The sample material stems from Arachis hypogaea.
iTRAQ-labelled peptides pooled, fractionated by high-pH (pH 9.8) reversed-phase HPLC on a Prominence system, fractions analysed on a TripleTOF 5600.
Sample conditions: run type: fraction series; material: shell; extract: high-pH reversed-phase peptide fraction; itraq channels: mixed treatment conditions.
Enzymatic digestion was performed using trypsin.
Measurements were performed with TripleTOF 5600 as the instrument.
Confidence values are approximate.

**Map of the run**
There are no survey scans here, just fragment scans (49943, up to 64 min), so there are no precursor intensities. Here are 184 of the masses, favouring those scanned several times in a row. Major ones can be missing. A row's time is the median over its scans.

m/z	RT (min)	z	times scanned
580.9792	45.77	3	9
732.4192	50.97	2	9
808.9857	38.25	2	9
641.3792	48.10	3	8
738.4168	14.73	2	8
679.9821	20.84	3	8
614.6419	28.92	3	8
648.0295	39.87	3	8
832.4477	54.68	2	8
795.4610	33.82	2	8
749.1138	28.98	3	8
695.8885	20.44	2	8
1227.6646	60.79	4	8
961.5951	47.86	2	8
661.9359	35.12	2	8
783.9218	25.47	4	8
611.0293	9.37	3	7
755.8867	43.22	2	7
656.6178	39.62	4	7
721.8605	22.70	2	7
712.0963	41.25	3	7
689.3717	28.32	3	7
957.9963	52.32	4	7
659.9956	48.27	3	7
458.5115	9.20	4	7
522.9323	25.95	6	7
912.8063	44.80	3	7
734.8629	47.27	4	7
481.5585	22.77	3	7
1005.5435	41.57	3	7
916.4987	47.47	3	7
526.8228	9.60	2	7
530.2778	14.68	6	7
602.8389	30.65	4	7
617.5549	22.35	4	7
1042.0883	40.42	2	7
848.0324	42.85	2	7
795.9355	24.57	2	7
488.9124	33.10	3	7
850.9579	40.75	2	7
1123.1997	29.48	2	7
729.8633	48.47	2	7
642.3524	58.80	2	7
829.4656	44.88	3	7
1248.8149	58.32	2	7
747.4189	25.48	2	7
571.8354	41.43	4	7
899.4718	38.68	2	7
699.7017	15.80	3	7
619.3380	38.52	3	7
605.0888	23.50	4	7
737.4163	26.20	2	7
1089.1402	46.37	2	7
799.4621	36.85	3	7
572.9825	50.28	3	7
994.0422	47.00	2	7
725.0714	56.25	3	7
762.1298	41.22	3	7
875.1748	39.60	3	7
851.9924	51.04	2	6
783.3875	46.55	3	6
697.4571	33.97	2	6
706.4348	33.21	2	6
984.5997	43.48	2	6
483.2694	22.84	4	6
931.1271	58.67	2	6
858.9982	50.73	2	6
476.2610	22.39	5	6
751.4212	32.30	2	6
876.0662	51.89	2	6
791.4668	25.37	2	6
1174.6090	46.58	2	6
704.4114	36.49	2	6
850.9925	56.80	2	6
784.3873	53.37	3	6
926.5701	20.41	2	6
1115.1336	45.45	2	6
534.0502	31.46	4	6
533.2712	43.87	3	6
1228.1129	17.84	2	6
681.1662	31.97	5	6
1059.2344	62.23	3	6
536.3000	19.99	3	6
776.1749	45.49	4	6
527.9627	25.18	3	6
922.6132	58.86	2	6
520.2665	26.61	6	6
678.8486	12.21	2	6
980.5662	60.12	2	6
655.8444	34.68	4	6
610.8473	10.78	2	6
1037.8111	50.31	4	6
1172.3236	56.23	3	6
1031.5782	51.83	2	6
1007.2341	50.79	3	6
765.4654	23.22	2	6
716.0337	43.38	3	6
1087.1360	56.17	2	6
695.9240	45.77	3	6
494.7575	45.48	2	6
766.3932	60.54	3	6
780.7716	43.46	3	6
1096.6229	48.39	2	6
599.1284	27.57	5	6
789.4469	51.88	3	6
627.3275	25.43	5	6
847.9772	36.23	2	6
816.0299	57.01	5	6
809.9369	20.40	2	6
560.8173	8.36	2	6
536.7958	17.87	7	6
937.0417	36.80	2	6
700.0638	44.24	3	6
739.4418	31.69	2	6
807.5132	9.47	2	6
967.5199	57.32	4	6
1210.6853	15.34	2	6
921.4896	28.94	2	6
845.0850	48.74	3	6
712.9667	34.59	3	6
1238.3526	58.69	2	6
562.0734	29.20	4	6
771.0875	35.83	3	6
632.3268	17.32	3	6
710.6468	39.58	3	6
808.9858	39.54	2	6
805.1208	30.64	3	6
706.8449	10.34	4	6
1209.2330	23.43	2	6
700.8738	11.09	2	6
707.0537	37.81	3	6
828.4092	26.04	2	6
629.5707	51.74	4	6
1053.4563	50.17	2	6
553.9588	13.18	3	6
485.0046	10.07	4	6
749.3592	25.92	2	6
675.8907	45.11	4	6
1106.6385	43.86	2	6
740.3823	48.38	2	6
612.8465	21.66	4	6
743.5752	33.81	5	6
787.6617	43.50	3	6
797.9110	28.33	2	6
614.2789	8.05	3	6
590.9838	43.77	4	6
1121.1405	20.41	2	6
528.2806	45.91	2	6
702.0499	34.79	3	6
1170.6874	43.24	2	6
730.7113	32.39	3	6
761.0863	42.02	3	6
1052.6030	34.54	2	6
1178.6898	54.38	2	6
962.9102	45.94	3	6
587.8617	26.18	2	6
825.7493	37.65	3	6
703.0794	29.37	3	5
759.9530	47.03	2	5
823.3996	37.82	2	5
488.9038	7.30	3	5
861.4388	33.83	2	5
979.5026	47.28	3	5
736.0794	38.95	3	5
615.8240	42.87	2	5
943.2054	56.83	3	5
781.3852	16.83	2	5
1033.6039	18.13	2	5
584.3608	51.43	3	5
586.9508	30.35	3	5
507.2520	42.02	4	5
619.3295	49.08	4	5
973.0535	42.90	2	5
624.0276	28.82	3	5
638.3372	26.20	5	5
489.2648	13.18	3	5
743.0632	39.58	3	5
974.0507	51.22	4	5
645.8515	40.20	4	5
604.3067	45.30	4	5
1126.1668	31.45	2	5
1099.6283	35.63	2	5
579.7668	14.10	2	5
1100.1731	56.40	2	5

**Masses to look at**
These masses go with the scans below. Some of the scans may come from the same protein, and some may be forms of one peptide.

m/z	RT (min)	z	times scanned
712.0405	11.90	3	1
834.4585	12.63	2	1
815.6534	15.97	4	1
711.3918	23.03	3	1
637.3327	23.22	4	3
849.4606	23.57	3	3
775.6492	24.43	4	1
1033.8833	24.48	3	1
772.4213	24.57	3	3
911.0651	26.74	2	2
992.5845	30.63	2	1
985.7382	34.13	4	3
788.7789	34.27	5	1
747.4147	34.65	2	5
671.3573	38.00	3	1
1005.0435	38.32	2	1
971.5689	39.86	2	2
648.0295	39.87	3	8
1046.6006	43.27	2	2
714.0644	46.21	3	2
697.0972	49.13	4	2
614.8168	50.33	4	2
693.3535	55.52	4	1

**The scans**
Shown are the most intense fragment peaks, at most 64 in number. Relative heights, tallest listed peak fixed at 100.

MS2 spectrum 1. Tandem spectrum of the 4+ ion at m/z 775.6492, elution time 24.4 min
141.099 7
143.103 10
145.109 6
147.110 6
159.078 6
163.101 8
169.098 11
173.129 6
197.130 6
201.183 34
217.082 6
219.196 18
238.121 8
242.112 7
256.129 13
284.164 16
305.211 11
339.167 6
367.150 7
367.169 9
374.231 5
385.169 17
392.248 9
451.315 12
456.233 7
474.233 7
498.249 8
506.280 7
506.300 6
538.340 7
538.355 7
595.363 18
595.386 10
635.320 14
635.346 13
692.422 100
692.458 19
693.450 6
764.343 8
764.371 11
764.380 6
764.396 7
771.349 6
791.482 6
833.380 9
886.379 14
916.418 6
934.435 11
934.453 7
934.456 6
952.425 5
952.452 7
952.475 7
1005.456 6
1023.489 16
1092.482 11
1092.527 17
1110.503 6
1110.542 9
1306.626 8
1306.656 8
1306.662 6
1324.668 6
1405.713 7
Fragment matches:
- y1 +K(+304.21), 451.315
- y2 +S, 538.355
- y3 +G, 595.363
- y4 +P, 692.422
- y5 +V, 791.482
- b1 +(+304.21)-S, 392.248
- b2 +N, 506.280
- b3 +E, 635.320
- b4 +E, 764.371
- b6 +ST, 952.452
- b7 +A, 1023.489
- b8 +S, 1110.503
- b10 +LT, 1324.668
- b5-18, 833.380
- b6-18, 934.435
- b8-18, 1092.527
- b10-18, 1306.656
- b11-18, 1405.713
- int PGS, 242.112
- int PAS, 256.129
- int PASE, 385.169
- tag ion, 305.211
Candidate: (+304.21)-SNEESTASLTVPASELSADDVPGSK(+304.21)
Confidence: 99%
Protein: GBF-interacting protein 1 N-terminal domain-containing protein (DS421_19g647170, A0A6B9V6C6)

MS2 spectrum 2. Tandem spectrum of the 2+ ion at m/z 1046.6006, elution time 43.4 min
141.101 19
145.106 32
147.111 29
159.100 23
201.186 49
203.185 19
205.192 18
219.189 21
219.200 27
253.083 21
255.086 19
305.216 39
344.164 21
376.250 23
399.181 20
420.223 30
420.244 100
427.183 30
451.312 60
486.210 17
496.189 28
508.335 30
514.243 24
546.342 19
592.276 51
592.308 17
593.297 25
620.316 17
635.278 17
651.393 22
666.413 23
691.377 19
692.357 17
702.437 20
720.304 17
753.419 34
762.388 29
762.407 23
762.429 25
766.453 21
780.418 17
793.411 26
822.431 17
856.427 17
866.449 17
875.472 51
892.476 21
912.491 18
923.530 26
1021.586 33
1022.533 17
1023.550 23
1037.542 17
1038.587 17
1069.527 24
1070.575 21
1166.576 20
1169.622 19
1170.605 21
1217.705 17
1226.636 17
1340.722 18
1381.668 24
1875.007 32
Fragment matches:
- y1 +K(+304.21), 451.312
- y2 +G, 508.335
- y4 +GT, 666.413
- y7 +GLS, 923.530
- y9 +FF, 1217.705
- b1 +(+304.21)-D, 420.244
- b3 +GD, 592.276
- b5 +VA, 762.388
- b6 +L, 875.472
- b7 +F, 1022.533
- b8 +F, 1169.622
- b9 +G, 1226.636
Candidate: (+304.21)-DGDVALFFGLSGTGK(+304.21)
Confidence: 99%
Protein: phosphoenolpyruvate carboxykinase (ATP) (Ahy_Scaffold1g107451, A0A444WVY4)

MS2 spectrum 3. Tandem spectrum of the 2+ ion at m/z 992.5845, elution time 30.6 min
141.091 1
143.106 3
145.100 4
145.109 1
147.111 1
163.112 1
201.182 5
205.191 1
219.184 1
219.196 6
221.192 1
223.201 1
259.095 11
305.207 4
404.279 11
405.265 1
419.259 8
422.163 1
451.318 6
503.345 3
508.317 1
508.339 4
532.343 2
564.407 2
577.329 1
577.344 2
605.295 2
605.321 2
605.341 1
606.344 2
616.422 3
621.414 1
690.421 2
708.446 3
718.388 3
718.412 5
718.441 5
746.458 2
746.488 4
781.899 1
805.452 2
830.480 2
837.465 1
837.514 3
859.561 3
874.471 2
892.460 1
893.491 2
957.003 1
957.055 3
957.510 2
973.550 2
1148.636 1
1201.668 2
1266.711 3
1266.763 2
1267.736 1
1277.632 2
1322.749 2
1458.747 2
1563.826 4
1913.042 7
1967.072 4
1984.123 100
Fragment matches:
- y1 +K(+304.21), 451.318
- y2 +G, 508.339
- y3 +I, 621.414
- y4 +S, 708.446
- y5 +E, 837.514
- y10, 1266.711
- b1 +(+304.21)-N, 419.259
- b2 +W, 605.341
- b3 +I, 718.412
- b4 +S, 805.452
- b5-18, 874.471
- b6-18, 973.550
- a2, 577.344
- a3, 690.421
- prec, 1984.123
Candidate: (+304.21)-NWISSVGVESIGK(+304.21)
Confidence: 99%
Protein: Ribulose bisphosphate carboxylase/oxygenase activase, chloroplastic (Ahy_B02g060813, A0A445AJL0)

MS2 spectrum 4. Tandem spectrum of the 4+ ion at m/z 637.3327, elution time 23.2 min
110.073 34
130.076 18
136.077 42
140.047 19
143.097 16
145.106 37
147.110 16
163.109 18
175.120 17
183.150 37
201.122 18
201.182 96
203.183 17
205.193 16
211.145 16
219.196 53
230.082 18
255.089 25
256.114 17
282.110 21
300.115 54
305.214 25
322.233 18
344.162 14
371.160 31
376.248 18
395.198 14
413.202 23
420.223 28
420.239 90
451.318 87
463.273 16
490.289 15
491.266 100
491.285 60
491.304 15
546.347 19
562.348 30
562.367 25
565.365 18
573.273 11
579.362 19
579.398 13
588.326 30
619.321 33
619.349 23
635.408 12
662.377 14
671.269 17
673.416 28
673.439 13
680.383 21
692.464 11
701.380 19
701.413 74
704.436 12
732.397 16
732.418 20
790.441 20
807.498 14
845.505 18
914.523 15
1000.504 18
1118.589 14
Fragment matches:
- y1 +K(+304.21), 451.318
- y3 +IQ, 692.464
- y4 +D, 807.498
- b1 +(+304.21)-D, 420.239
- b2 +A, 491.285
- b3 +P, 588.326
- b4 +L, 701.413
- y2-17, 562.348
- a2, 463.273
- a4, 673.416
- int LPSD, 413.202
- tag ion, 305.214
Candidate: (+304.21)-DAPLPSDAANDAPLSDIQK(+304.21)
Confidence: 90%
Protein: THO1-MOS11 C-terminal domain-containing protein (Ahy_B06g082135, A0A444YN04)

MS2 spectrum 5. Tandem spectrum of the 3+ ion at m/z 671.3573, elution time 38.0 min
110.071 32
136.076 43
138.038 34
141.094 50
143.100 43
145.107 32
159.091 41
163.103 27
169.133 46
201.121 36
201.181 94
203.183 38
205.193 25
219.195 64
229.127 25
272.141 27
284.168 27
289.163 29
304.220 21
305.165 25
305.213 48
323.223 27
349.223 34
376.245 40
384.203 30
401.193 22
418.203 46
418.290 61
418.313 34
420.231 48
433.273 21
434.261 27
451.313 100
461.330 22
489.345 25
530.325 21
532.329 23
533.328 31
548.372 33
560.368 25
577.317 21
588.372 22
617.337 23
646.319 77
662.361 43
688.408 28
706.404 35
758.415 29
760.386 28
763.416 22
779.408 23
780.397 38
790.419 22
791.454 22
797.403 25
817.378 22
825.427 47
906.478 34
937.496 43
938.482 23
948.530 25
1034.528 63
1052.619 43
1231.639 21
Fragment matches:
- y2 +NR, 289.163
- y3 +E, 418.203
- y5 +ID, 646.319
- y7 +FI, 906.478
- y9 +GA, 1034.528
- b1 +(+304.21)-L, 418.290
- b2 +N(+0.98), 533.328
- b4 +C(+57.02)S, 780.397
- y2-17, 272.141
- tag ion, 305.213
Candidate: (+304.21)-LN(+0.98)C(+57.02)SPVGAFIIDENR with an M+2 precursor
Confidence: 75%
Lower-ranked matches: (+304.21)-LNC(+57.02)SPVGAFIIDENR with an M+3 precursor [15%]
The 1 Da shift has two readings: isotope or deamidation.
Protein: Uncharacterized protein (Ahy_A01g004182, A0A445EVJ7)

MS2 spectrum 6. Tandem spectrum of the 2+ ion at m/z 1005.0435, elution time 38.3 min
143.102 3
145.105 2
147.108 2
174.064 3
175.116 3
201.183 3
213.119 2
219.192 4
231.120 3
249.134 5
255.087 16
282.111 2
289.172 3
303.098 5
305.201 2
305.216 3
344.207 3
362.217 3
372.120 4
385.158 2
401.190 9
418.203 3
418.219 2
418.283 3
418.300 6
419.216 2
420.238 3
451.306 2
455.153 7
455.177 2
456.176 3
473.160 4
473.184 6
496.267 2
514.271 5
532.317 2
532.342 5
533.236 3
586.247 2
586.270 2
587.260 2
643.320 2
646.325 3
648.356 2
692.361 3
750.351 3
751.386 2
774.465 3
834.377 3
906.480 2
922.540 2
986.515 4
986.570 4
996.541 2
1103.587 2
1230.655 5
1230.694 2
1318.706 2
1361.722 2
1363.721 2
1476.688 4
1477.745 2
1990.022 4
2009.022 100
Fragment matches:
- y1 +R, 175.116
- y3 +EN, 418.203
- y4 +D, 533.236
- y5 +I, 646.325
- y7 +FI, 906.480
- y11, 1230.655
- b1 +(+304.21)-L, 418.300
- b2 +N, 532.342
- b3 +C(+57.02), 692.361
- b8, 1103.587
- b10 +FI, 1363.721
- tag ion, 305.216
Candidate: (+304.21)-LNC(+57.02)SPVGAFIIDENR
Confidence: 90%
Protein: Uncharacterized protein (Ahy_A01g004182, A0A445EVJ7)

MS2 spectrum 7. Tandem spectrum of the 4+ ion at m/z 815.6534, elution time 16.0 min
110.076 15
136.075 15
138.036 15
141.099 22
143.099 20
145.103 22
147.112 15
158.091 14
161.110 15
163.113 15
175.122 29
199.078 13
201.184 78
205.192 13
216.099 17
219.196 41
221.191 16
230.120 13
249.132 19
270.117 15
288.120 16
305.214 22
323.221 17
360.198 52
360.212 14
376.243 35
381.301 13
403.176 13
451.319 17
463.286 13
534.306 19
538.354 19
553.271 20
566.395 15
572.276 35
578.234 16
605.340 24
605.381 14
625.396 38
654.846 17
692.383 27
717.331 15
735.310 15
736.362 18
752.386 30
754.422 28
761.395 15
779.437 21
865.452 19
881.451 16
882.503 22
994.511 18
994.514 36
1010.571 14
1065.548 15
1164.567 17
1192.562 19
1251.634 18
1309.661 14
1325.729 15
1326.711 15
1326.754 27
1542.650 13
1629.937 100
Fragment matches:
- y1 +K(+304.21), 451.319
- y2 +S, 538.354
- y4 +ES, 754.422
- b1 +(+304.21)-A, 376.243
- b2 +S, 463.286
- b5 +AAS, 692.383
- b8 +SNT, 994.511
- b11 +ESV, 1309.661
- y5-17, 865.452
- b6-18, 761.395
- b10-18, 1192.562
- imm(Y), 136.075
- tag ion, 305.214
Candidate: (+304.21)-ASAASSNTESVSEANTQFYQQESSK(+304.21)
Confidence: 90%
Protein: Agamous-like MADS-box protein (Ahy_A07g031381, A0A445C3N1)

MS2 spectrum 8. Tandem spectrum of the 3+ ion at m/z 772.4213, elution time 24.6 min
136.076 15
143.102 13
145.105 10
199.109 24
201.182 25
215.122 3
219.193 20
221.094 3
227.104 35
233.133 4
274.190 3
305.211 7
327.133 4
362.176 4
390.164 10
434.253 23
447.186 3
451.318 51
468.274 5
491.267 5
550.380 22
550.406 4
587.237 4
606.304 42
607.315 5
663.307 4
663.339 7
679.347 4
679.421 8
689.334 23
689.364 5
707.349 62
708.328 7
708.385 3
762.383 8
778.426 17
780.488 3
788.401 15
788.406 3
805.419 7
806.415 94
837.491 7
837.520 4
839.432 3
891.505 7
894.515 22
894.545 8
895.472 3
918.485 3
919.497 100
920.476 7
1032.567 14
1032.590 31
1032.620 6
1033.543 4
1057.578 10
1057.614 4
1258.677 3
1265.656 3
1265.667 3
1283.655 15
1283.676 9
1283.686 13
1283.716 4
Fragment matches:
- y1 +K(+304.21), 451.318
- y2 +V, 550.380
- y3 +E, 679.421
- y4 +T, 780.488
- y5 +G, 837.491
- y6 +G, 894.515
- y7 +Y, 1057.578
- y9 +PE, 1283.676
- b1 +(+304.21)-E, 434.253
- b2 +G, 491.267
- b3 +D, 606.304
- b4 +T, 707.349
- b5 +V, 806.415
- b6 +L, 919.497
- b7 +L, 1032.590
- b9 +PE, 1258.677
- y9-18, 1265.667
- b4-18, 689.334
- b5-18, 788.406
- a5, 778.426
- a6, 891.505
- int PEY, 390.164
- int PEYG, 447.186
- imm(Y), 136.076
- tag ion, 305.211
Candidate: (+304.21)-EGDTVLLPEYGGTEVK(+304.21)
Confidence: 99%
Protein: Protein groES (Ahy_A02g007804, A0A445EDG5)

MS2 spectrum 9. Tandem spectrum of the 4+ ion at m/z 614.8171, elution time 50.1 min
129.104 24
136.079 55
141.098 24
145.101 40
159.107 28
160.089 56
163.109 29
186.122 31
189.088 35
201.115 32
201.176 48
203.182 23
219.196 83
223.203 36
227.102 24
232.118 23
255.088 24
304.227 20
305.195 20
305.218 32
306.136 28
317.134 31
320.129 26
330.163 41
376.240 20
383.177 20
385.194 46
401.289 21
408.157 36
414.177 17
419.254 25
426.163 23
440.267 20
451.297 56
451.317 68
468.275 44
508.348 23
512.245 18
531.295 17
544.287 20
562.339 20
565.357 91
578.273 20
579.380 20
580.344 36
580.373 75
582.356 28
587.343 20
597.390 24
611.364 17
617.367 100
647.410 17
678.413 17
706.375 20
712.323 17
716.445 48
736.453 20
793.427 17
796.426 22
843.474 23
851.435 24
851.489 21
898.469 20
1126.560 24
Fragment matches:
- y1 +K(+304.21), 451.317
- y2 +G, 508.348
- y3 +G, 565.357
- b1 +(+304.21)-Y, 468.275
- b5, 898.469
- b7 +ID, 1126.560
- y4-17, 647.410
- a2, 587.343
Candidate: (+304.21)-YFPEGIDIYFENVGGK(+304.21)
Confidence: 90%
Protein: Enoyl reductase (ER) domain-containing protein (Ahy_A02g009977, A0A445EIY9)

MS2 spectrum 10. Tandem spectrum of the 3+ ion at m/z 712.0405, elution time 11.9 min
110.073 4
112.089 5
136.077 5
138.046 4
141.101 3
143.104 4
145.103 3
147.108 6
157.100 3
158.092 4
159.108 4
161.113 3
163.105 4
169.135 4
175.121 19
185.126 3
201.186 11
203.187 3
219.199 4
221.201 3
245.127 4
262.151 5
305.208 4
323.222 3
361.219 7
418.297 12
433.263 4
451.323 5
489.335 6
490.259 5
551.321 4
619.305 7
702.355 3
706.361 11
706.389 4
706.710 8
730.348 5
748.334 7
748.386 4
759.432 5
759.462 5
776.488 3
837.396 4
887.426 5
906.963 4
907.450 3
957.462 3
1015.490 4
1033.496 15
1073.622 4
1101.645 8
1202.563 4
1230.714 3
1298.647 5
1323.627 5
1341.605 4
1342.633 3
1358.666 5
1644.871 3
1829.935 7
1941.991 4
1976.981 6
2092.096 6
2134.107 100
Fragment matches:
- y1 +R, 175.121
- y2 +S, 262.151
- y3 +V, 361.219
- y4 +E, 490.259
- y5 +E, 619.305
- y6 +E, 748.334
- y8 +ER, 1033.496
- y11 +PVE, 1358.666
- b1 +(+304.21)-L, 418.297
- b2 +A, 489.335
- b4 +MR, 776.488
- b7 +PVE, 1101.645
- b7(2+), 551.321
- b11, 1644.871
- y1-17, 158.092
- y2-17, 245.127
- y6-18, 730.348
- y7-17, 887.426
- y8-18, 1015.490
- y11-17, 1341.605
- b4-17, 759.462
- b14-18, 1941.991
- prec-17(3+), 706.361
Candidate: (+304.21)-LAMRPVEEREEEVSR
Confidence: 99%
Protein: Ketose-bisphosphate aldolase class-II family protein (DS421_19g645800, A0A6B9V6H0)

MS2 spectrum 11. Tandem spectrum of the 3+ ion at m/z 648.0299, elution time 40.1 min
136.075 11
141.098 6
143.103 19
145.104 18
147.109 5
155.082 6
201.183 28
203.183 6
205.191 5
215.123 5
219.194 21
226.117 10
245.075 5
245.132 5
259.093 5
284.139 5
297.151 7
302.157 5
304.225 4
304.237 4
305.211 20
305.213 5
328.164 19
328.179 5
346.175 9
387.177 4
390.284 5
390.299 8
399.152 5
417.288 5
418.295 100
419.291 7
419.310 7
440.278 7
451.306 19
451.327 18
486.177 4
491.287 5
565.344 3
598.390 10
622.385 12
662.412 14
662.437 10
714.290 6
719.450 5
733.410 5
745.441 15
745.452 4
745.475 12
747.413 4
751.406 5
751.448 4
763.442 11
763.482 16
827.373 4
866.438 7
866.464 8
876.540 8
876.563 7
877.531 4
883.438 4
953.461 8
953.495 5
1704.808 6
Fragment matches:
- y1 +K(+304.21), 451.327
- y3 +GN, 622.385
- y5 +DE, 866.464
- y6 +S, 953.495
- b1 +(+304.21)-L, 418.295
- b3 +PF, 662.412
- b5 +TL, 876.540
- y4-18, 733.410
- b4-18, 745.452
- a1, 390.299
- int PFT-18, 328.164
- int PFT, 346.175
- tag ion, 305.213
Candidate: (+304.21)-LPFTLLSDEGNK(+304.21)
Confidence: 99%
Protein: Peroxiredoxin Q, chloroplastic (Ahy_B03g065230, A0A445A145)

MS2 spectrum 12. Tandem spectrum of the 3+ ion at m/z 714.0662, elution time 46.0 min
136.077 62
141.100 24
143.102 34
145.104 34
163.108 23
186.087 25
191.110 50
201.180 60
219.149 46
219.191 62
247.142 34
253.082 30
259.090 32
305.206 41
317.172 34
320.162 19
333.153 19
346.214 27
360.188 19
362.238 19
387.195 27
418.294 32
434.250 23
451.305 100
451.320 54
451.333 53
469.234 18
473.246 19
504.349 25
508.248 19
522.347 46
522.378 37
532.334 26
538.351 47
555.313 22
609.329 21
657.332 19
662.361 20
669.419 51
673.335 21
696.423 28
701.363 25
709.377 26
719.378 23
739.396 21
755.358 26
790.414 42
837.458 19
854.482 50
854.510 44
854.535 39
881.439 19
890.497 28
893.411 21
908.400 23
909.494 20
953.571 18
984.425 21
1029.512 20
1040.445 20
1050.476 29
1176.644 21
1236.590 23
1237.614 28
Fragment matches:
- y1 +K(+304.21), 451.320
- y2 +A, 522.347
- y3 +F, 669.419
- y5 +GQ, 854.510
- y6 +V, 953.571
- y15(2+), 854.482
- b2 +VF, 247.142
- b3 +V, 346.214
- b7, 662.361
- b8 +G, 719.378
- b9 +A, 790.414
- y2-18, 504.349
- b8-18, 701.363
- a2, 219.149
Candidate: VFVSAASGAVGQLVGQFAK(+304.21)
Confidence: 99%
Protein: Enoyl reductase (ER) domain-containing protein (Ahy_A02g009977, A0A445EIY9)

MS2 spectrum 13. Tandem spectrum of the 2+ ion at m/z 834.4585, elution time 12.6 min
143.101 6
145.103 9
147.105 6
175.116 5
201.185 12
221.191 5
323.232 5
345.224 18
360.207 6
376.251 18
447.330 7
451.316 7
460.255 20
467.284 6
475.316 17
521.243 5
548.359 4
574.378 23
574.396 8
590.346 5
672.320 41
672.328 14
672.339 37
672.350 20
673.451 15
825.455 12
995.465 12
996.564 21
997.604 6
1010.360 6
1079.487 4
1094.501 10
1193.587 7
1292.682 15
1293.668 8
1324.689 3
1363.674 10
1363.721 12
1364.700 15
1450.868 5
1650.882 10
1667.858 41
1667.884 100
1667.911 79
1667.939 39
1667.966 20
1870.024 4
Fragment matches:
- y1 +R, 175.116
- y3 +LG, 345.224
- y4 +D, 460.255
- y6 +PD, 672.328
- y9 +HAD, 995.465
- y10 +V, 1094.501
- y11 +V, 1193.587
- y12 +V, 1292.682
- b1 +(+304.21)-A, 376.251
- b2 +V, 475.316
- b3 +V, 574.378
- b4 +V, 673.451
- b7 +HAD, 996.564
- a2, 447.330
- prec-18(2+), 825.455
- prec, 1667.884
Candidate: (+304.21)-AVVVHADPDDLGR
Confidence: 99%
Protein: Superoxide dismutase [Cu-Zn] (Ahy_B10g106154, A0A444XAB7)

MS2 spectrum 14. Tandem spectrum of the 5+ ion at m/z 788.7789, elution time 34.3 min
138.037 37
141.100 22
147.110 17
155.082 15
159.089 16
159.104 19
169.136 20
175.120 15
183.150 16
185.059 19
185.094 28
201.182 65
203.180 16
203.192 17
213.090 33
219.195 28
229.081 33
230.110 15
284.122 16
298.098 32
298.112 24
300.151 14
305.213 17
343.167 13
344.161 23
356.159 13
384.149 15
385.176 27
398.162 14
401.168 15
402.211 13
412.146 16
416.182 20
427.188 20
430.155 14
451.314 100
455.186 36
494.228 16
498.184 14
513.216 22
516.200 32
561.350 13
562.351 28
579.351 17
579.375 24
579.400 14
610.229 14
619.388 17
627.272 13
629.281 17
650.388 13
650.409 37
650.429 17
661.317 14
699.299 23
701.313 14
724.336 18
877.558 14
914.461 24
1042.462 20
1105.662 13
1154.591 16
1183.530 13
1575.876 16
Fragment matches:
- y1 +K(+304.21), 451.314
- y2 +Q, 579.375
- y3 +A, 650.409
- y5 +NL, 877.558
- y7 +LD, 1105.662
- b2 +(+42.01)-AD, 229.081
- b4 +SN, 430.155
- y2-17, 562.351
- b3-18, 298.098
- b4-18, 412.146
- int PGE, 284.122
- int PDGN, 384.149
- int PSES, 401.168
- int PDGNA, 455.186
- int PGETQN, 627.272
- tag ion, 305.213
Candidate: (+42.01)-ADSNPSSGSPGETQNPIPDGNAPSESDLALDNLAQK(+304.21)
Confidence: 60%
Protein: Glycylpeptide N-tetradecanoyltransferase (Ahy_A09g046049, A0A445BNR8), if the peptide is right

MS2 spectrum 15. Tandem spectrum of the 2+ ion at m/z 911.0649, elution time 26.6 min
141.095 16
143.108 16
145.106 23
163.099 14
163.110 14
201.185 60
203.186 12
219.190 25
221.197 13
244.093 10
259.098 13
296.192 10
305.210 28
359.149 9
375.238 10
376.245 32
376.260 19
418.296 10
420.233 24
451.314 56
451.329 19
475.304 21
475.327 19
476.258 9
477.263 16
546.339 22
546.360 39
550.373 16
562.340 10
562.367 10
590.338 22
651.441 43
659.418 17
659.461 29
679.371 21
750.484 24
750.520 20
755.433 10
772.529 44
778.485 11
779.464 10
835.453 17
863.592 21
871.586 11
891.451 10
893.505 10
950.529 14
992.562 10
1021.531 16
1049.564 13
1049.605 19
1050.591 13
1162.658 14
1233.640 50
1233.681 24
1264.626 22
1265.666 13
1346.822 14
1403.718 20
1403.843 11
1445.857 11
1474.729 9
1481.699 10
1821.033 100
Fragment matches:
- y1 +K(+304.21), 451.314
- y4 +NNV, 778.485
- y5 +D, 893.505
- y6 +G, 950.529
- y7 +V, 1049.605
- y8 +I, 1162.658
- y10 +AL, 1346.822
- y11 +V, 1445.857
- b1 +(+304.21)-A, 376.245
- b2 +V, 475.327
- b3 +A, 546.360
- b5 +LI, 772.529
- b6 +V, 871.586
Candidate: (+304.21)-AVALIVGDNNVK(+304.21)
Confidence: 99%
Protein: Superoxide dismutase [Cu-Zn] (Ahy_B10g106154, A0A444XAB7)

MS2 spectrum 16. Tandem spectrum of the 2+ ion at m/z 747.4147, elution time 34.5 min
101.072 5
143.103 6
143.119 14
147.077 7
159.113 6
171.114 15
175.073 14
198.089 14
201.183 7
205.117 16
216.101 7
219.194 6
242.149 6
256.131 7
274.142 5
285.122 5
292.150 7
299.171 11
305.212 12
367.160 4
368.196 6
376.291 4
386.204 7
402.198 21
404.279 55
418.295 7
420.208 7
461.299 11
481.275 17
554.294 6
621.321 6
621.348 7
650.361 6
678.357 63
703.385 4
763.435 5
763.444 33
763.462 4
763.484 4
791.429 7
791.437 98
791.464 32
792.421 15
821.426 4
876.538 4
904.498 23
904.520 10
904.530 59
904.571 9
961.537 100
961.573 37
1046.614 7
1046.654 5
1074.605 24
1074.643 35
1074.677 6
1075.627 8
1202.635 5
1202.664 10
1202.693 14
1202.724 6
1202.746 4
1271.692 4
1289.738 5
Fragment matches:
- y2 +SV, 205.117
- y3 +S, 292.150
- y4 +Q, 420.208
- y7 +IGL, 703.385
- b1 +(+304.21)-V, 404.279
- b2 +G, 461.299
- b3 +C(+57.02), 621.321
- b4 +G, 678.357
- b5 +I, 791.437
- b6 +I, 904.520
- b7 +G, 961.537
- b8 +L, 1074.643
- b9 +Q, 1202.693
- b10 +S, 1289.738
- y3-18, 274.142
- y4-18, 402.198
- b10-18, 1271.692
- a1, 376.291
- a4, 650.361
- a5, 763.444
- int GI-28, 143.119
- int GI, 171.114
- int LQ, 242.149
- int GLQ, 299.171
- int GLQS, 386.204
- tag ion, 305.212
Candidate: (+304.21)-VGC(+57.02)GIIGLQSSV
Confidence: 99%
Protein: Superoxide dismutase [Cu-Zn] (Ahy_B10g106154, A0A444XAB7)

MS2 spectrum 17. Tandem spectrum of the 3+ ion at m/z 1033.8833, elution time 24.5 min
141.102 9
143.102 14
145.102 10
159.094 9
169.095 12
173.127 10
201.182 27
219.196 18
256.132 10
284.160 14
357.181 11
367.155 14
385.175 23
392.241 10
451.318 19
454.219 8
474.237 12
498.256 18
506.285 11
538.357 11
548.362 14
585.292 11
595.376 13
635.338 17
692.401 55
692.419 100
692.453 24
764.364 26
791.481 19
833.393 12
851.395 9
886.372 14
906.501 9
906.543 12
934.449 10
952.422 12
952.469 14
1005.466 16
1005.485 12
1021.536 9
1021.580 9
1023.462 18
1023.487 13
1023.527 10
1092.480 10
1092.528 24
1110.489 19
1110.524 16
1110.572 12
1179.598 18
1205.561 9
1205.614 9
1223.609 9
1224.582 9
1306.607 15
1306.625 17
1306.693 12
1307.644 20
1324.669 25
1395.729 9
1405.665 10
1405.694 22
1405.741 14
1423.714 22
The same neutral mass as scan 1, at another charge and at about the same time. Recurring here: scan 1's b7, b8, b10, y1, y2, y3, y4 and y5.
Fragment matches:
- y1 +K(+304.21), 451.318
- y2 +S, 538.357
- y3 +G, 595.376
- y4 +P, 692.419
- y5 +V, 791.481
- y7 +DD, 1021.536
- y9 +SA, 1179.598
- b1 +(+304.21)-S, 392.241
- b2 +N, 506.285
- b3 +E, 635.338
- b4 +E, 764.364
- b5 +S, 851.395
- b6 +T, 952.469
- b7 +A, 1023.487
- b8 +S, 1110.524
- b9 +L, 1223.609
- b10 +T, 1324.669
- b11 +V, 1423.714
- b5-18, 833.393
- b6-18, 934.449
- b7-18, 1005.485
- b8-18, 1092.528
- b9-18, 1205.614
- b10-18, 1306.625
- b10-17, 1307.644
- b11-18, 1405.694
- a11, 1395.729
- int PA-28, 141.102
- int PA, 169.095
- int PASEL, 498.256
Candidate: (+304.21)-SNEESTASLTVPASELSADDVPGSK(+304.21)
Confidence: 99%
Protein: GBF-interacting protein 1 N-terminal domain-containing protein (DS421_19g647170, A0A6B9V6C6)

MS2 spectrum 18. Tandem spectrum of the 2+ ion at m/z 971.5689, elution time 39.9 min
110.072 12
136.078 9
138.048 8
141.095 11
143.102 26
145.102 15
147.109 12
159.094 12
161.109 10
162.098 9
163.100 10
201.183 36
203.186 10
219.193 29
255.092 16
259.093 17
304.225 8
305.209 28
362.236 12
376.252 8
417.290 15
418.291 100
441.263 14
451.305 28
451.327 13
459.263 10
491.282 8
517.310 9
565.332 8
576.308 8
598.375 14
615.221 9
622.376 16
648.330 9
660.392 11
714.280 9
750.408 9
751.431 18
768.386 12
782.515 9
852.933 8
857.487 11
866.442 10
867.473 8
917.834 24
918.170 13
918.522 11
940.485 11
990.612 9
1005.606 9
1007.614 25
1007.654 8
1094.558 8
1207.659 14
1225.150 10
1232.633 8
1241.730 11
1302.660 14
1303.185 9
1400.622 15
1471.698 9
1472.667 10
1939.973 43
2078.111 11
Fragment matches:
- y3 +GNK(+304.21), 622.376
- y4 +E, 751.431
- y5 +D, 866.442
- b1 +(+304.21)-L, 418.291
Candidate: (+304.21)-LPFTLLSDEGNK(+304.21)
Confidence: 90%
Protein: Peroxiredoxin Q, chloroplastic (Ahy_B03g065230, A0A445A145)

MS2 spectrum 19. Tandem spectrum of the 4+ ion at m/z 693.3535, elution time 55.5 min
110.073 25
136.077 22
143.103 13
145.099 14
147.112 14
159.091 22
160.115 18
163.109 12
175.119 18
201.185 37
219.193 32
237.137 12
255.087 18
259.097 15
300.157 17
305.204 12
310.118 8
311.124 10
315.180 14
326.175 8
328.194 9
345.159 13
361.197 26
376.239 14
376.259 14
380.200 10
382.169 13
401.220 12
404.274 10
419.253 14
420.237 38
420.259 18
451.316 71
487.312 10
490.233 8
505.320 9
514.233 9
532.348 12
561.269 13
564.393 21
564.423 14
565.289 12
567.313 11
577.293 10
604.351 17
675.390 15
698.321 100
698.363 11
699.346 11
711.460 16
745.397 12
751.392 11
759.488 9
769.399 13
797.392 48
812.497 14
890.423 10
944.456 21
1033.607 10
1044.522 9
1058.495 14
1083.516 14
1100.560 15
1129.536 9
Fragment matches:
- y1 +K(+304.21), 451.316
- y2 +L, 564.393
- y3 +F, 711.460
- y4 +T, 812.497
- b1 +(+304.21)-D, 420.237
- b3 +YD, 698.321
- b4 +V, 797.392
- b5 +F, 944.456
- b6 +N, 1058.495
- b7 +A, 1129.536
- y9-18(2+), 698.363
- b2-18, 565.289
- a4, 769.399
- imm(Y), 136.077
Candidate: (+304.21)-DYDVFNALDVMQNETFLK(+304.21)
Confidence: 99%
Protein: Glycylpeptide N-tetradecanoyltransferase (Ahy_A09g046049, A0A445BNR8)

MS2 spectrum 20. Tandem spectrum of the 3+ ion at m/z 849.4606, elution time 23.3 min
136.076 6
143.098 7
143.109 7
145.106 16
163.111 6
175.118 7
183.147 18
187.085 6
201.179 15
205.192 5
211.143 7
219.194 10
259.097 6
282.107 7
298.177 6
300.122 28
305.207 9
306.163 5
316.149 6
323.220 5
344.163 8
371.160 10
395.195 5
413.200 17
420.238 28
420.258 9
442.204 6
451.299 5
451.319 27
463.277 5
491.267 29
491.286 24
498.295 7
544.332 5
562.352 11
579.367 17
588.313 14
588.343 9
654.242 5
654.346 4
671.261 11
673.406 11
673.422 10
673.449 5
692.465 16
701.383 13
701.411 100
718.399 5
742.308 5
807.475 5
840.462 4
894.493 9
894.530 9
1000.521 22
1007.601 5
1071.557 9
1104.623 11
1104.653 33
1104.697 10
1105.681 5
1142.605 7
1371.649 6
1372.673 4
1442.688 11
Same neutral mass as scan 4, in a different charge state and at about the same time. Recurring here: that scan's b1, b2, b4, y1 and y3.
Fragment matches:
- y1 +K(+304.21), 451.319
- y2 +Q, 579.367
- y3 +I, 692.465
- y4 +D, 807.475
- y5 +S, 894.530
- y6 +L, 1007.601
- y7 +P, 1104.653
- y8(2+) +A, 588.343
- b1 +(+304.21)-D, 420.238
- b2 +A, 491.286
- b4 +PL, 701.411
- b7 +PSD, 1000.521
- b8 +A, 1071.557
- b9 +A, 1142.605
- b11 +ND, 1371.649
- b12 +A, 1442.688
- y2-17, 562.352
- a2, 463.277
- int PL-28, 183.147
- int PL, 211.143
- int LPS, 298.177
- int LSD, 316.149
- int LPSD, 413.200
- int PLSDIQ, 654.346
Candidate: (+304.21)-DAPLPSDAANDAPLSDIQK(+304.21)
Confidence: 99%
Protein: THO1-MOS11 C-terminal domain-containing protein (Ahy_B06g082135, A0A444YN04)

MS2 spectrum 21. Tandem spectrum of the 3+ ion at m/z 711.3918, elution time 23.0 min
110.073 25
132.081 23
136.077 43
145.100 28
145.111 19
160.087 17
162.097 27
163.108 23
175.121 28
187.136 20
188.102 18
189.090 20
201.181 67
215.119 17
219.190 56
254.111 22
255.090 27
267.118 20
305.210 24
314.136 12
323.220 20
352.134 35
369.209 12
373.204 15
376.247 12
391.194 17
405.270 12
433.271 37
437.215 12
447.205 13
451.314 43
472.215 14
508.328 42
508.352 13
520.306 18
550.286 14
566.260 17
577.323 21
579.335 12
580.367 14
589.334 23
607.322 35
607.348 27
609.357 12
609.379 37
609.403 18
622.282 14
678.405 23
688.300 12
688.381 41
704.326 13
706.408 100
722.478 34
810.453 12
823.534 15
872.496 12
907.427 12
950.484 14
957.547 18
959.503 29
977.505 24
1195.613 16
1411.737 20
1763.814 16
Fragment matches:
- y1 +K(+304.21), 451.314
- y3 +TG, 609.379
- y4 +L, 722.478
- y5 +T, 823.534
- b1 +(+304.21)-Q, 433.271
- b2 +S, 520.306
- b4 +SV, 706.408
- b7 +PSS, 977.505
- b9 +FA, 1195.613
- b3-18, 589.334
- b4-18, 688.381
- b7-18, 959.503
- a1, 405.270
- a3, 579.335
- a4, 678.405
- tag ion, 305.210
Candidate: (+304.21)-QSSVPSSFANTLTGK(+304.21)
Confidence: 98%
Protein: GBF-interacting protein 1 N-terminal domain-containing protein (DS421_19g647170, A0A6B9V6C6)

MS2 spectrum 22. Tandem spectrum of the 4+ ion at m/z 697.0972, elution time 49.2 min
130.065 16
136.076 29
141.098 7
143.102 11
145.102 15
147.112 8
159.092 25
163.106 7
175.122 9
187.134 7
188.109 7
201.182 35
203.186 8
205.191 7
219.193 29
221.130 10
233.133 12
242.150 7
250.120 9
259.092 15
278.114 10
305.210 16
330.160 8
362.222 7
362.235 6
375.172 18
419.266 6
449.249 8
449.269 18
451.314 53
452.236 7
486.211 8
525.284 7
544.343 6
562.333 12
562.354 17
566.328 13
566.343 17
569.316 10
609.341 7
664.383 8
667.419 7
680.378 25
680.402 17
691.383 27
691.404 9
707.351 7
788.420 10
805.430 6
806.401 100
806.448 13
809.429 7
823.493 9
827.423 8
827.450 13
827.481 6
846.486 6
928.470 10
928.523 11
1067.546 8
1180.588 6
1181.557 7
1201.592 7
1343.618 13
Fragment matches:
- y1 +K(+304.21), 451.314
- y2 +D, 566.343
- y3 +N, 680.378
- y4 +F, 827.450
- y5 +T, 928.523
- y7 +SW, 1201.592
- b1 +(+304.21)-G, 362.235
- b2 +S, 449.269
- b3 +L, 562.354
- b4 +E, 691.383
- b5 +D, 806.401
- b8 +PYN, 1180.588
- b9 +Y, 1343.618
- y4-18, 809.429
- b3-18, 544.343
- b5-18, 788.420
- imm(Y), 136.076
- imm(W), 159.092
- tag ion, 305.210
Candidate: (+304.21)-GSLEDPYNYLQSWTFNDK(+304.21)
Confidence: 99%
Protein: Leucine-rich repeat-containing N-terminal plant-type domain-containing protein (Ahy_A02g009930, A0A445EIJ6)

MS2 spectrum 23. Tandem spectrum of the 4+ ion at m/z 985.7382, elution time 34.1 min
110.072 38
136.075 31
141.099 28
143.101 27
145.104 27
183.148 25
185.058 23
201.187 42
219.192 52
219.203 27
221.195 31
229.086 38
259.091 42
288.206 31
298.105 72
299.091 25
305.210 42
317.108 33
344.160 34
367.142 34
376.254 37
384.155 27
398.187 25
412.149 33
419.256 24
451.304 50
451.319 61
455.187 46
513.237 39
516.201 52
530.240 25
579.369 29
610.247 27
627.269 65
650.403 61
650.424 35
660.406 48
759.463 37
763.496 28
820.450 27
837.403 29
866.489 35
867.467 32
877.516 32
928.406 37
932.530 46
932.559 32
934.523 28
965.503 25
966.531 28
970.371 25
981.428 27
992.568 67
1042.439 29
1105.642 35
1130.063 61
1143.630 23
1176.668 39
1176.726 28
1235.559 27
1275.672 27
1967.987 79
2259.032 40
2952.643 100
Fragment matches:
- y1 +K(+304.21), 451.319
- y2 +Q, 579.369
- y3 +A, 650.424
- y4 +L, 763.496
- y6 +DN, 992.568
- y7 +L, 1105.642
- y8 +A, 1176.668
- y19(2+), 1130.063
- b2 +(+42.01)-AD, 229.086
- b3-18, 298.105
- b4-18, 412.149
- int DSN, 317.108
- int PDGNA, 455.187
- int PGETQN, 627.269
- tag ion, 305.210
Candidate: (+42.01)-ADSNPSSGSPGETQNPIPDGNAPSESDLALDNLAQK(+304.21)
Confidence: 90%
Protein: Glycylpeptide N-tetradecanoyltransferase (Ahy_A09g046049, A0A445BNR8)

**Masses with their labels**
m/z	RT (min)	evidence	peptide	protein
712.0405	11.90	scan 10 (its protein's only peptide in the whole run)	(+304.21)-LAMRPVEEREEEVSR	Ketose-bisphosphate aldolase class-II family protein (A0A6B9V6H0) (rests on one peptide)
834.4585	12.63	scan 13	(+304.21)-AVVVHADPDDLGR	Superoxide dismutase [Cu-Zn] (A0A444XAB7)
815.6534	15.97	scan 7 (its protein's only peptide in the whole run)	(+304.21)-ASAASSNTESVSEANTQFYQQESSK(+304.21)	Agamous-like MADS-box protein (A0A445C3N1) (rests on one peptide)
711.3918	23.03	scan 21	(+304.21)-QSSVPSSFANTLTGK(+304.21)	GBF-interacting protein 1 N-terminal domain-containing protein (A0A6B9V6C6)
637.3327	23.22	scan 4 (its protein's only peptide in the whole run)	(+304.21)-DAPLPSDAANDAPLSDIQK(+304.21)	THO1-MOS11 C-terminal domain-containing protein (A0A444YN04) (rests on one peptide)
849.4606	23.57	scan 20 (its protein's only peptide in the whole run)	(+304.21)-DAPLPSDAANDAPLSDIQK(+304.21)	THO1-MOS11 C-terminal domain-containing protein (A0A444YN04) (rests on one peptide)
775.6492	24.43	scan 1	(+304.21)-SNEESTASLTVPASELSADDVPGSK(+304.21)	GBF-interacting protein 1 N-terminal domain-containing protein (A0A6B9V6C6)
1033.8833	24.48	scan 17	(+304.21)-SNEESTASLTVPASELSADDVPGSK(+304.21)	GBF-interacting protein 1 N-terminal domain-containing protein (A0A6B9V6C6)
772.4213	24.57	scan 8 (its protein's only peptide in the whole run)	(+304.21)-EGDTVLLPEYGGTEVK(+304.21)	Protein groES (A0A445EDG5) (rests on one peptide)
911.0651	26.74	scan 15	(+304.21)-AVALIVGDNNVK(+304.21)	Superoxide dismutase [Cu-Zn] (A0A444XAB7)
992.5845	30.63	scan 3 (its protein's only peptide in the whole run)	(+304.21)-NWISSVGVESIGK(+304.21)	Ribulose bisphosphate carboxylase/oxygenase activase, chloroplastic (A0A445AJL0) (rests on one peptide)
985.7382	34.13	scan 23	(+42.01)-ADSNPSSGSPGETQNPIPDGNAPSESDLALDNLAQK(+304.21)	Glycylpeptide N-tetradecanoyltransferase (A0A445BNR8)
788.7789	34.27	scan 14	(+42.01)-ADSNPSSGSPGETQNPIPDGNAPSESDLALDNLAQK(+304.21) (uncertain)	Glycylpeptide N-tetradecanoyltransferase (A0A445BNR8), if the peptide is right
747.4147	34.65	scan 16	(+304.21)-VGC(+57.02)GIIGLQSSV	Superoxide dismutase [Cu-Zn] (A0A444XAB7)
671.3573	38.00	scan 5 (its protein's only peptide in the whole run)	(+304.21)-LN(+0.98)C(+57.02)SPVGAFIIDENR with an M+2 precursor (uncertain)	Uncharacterized protein (A0A445EVJ7) (rests on one peptide)
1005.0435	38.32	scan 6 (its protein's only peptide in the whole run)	(+304.21)-LNC(+57.02)SPVGAFIIDENR	Uncharacterized protein (A0A445EVJ7) (rests on one peptide)
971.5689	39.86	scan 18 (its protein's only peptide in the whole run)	(+304.21)-LPFTLLSDEGNK(+304.21)	Peroxiredoxin Q, chloroplastic (A0A445A145) (rests on one peptide)
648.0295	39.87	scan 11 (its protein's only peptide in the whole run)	(+304.21)-LPFTLLSDEGNK(+304.21)	Peroxiredoxin Q, chloroplastic (A0A445A145) (rests on one peptide)
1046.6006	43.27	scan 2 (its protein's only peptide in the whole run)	(+304.21)-DGDVALFFGLSGTGK(+304.21)	phosphoenolpyruvate carboxykinase (ATP) (A0A444WVY4) (rests on one peptide)
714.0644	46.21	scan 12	VFVSAASGAVGQLVGQFAK(+304.21)	Enoyl reductase (ER) domain-containing protein (A0A445EIY9)
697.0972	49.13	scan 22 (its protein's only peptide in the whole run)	(+304.21)-GSLEDPYNYLQSWTFNDK(+304.21)	Leucine-rich repeat-containing N-terminal plant-type domain-containing protein (A0A445EIJ6) (rests on one peptide)
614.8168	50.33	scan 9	(+304.21)-YFPEGIDIYFENVGGK(+304.21)	Enoyl reductase (ER) domain-containing protein (A0A445EIY9)
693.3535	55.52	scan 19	(+304.21)-DYDVFNALDVMQNETFLK(+304.21)	Glycylpeptide N-tetradecanoyltransferase (A0A445BNR8)

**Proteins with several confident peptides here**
- Scans 1, 17 and 21: 2 peptides of GBF-interacting protein 1 N-terminal domain-containing protein (DS421_19g647170, A0A6B9V6C6). These scans cover residues 359-373 and 534-558 of its 923 residues.
- Scans 9 and 12: 2 peptides of Enoyl reductase (ER) domain-containing protein (Ahy_A02g009977, A0A445EIY9). These scans cover residues 153-171 and 559-574 of its 988 residues.
- Scans 13, 15 and 16: 3 peptides of Superoxide dismutase [Cu-Zn] (Ahy_B10g106154, A0A444XAB7). These scans cover residues 31-42, 169-181 and 223-234 of its 234 residues.
- Scans 19 and 23: 2 peptides of Glycylpeptide N-tetradecanoyltransferase (Ahy_A09g046049, A0A445BNR8). These scans cover residues 16-51 and 397-414 of its 448 residues. Scan 14 may belong here too.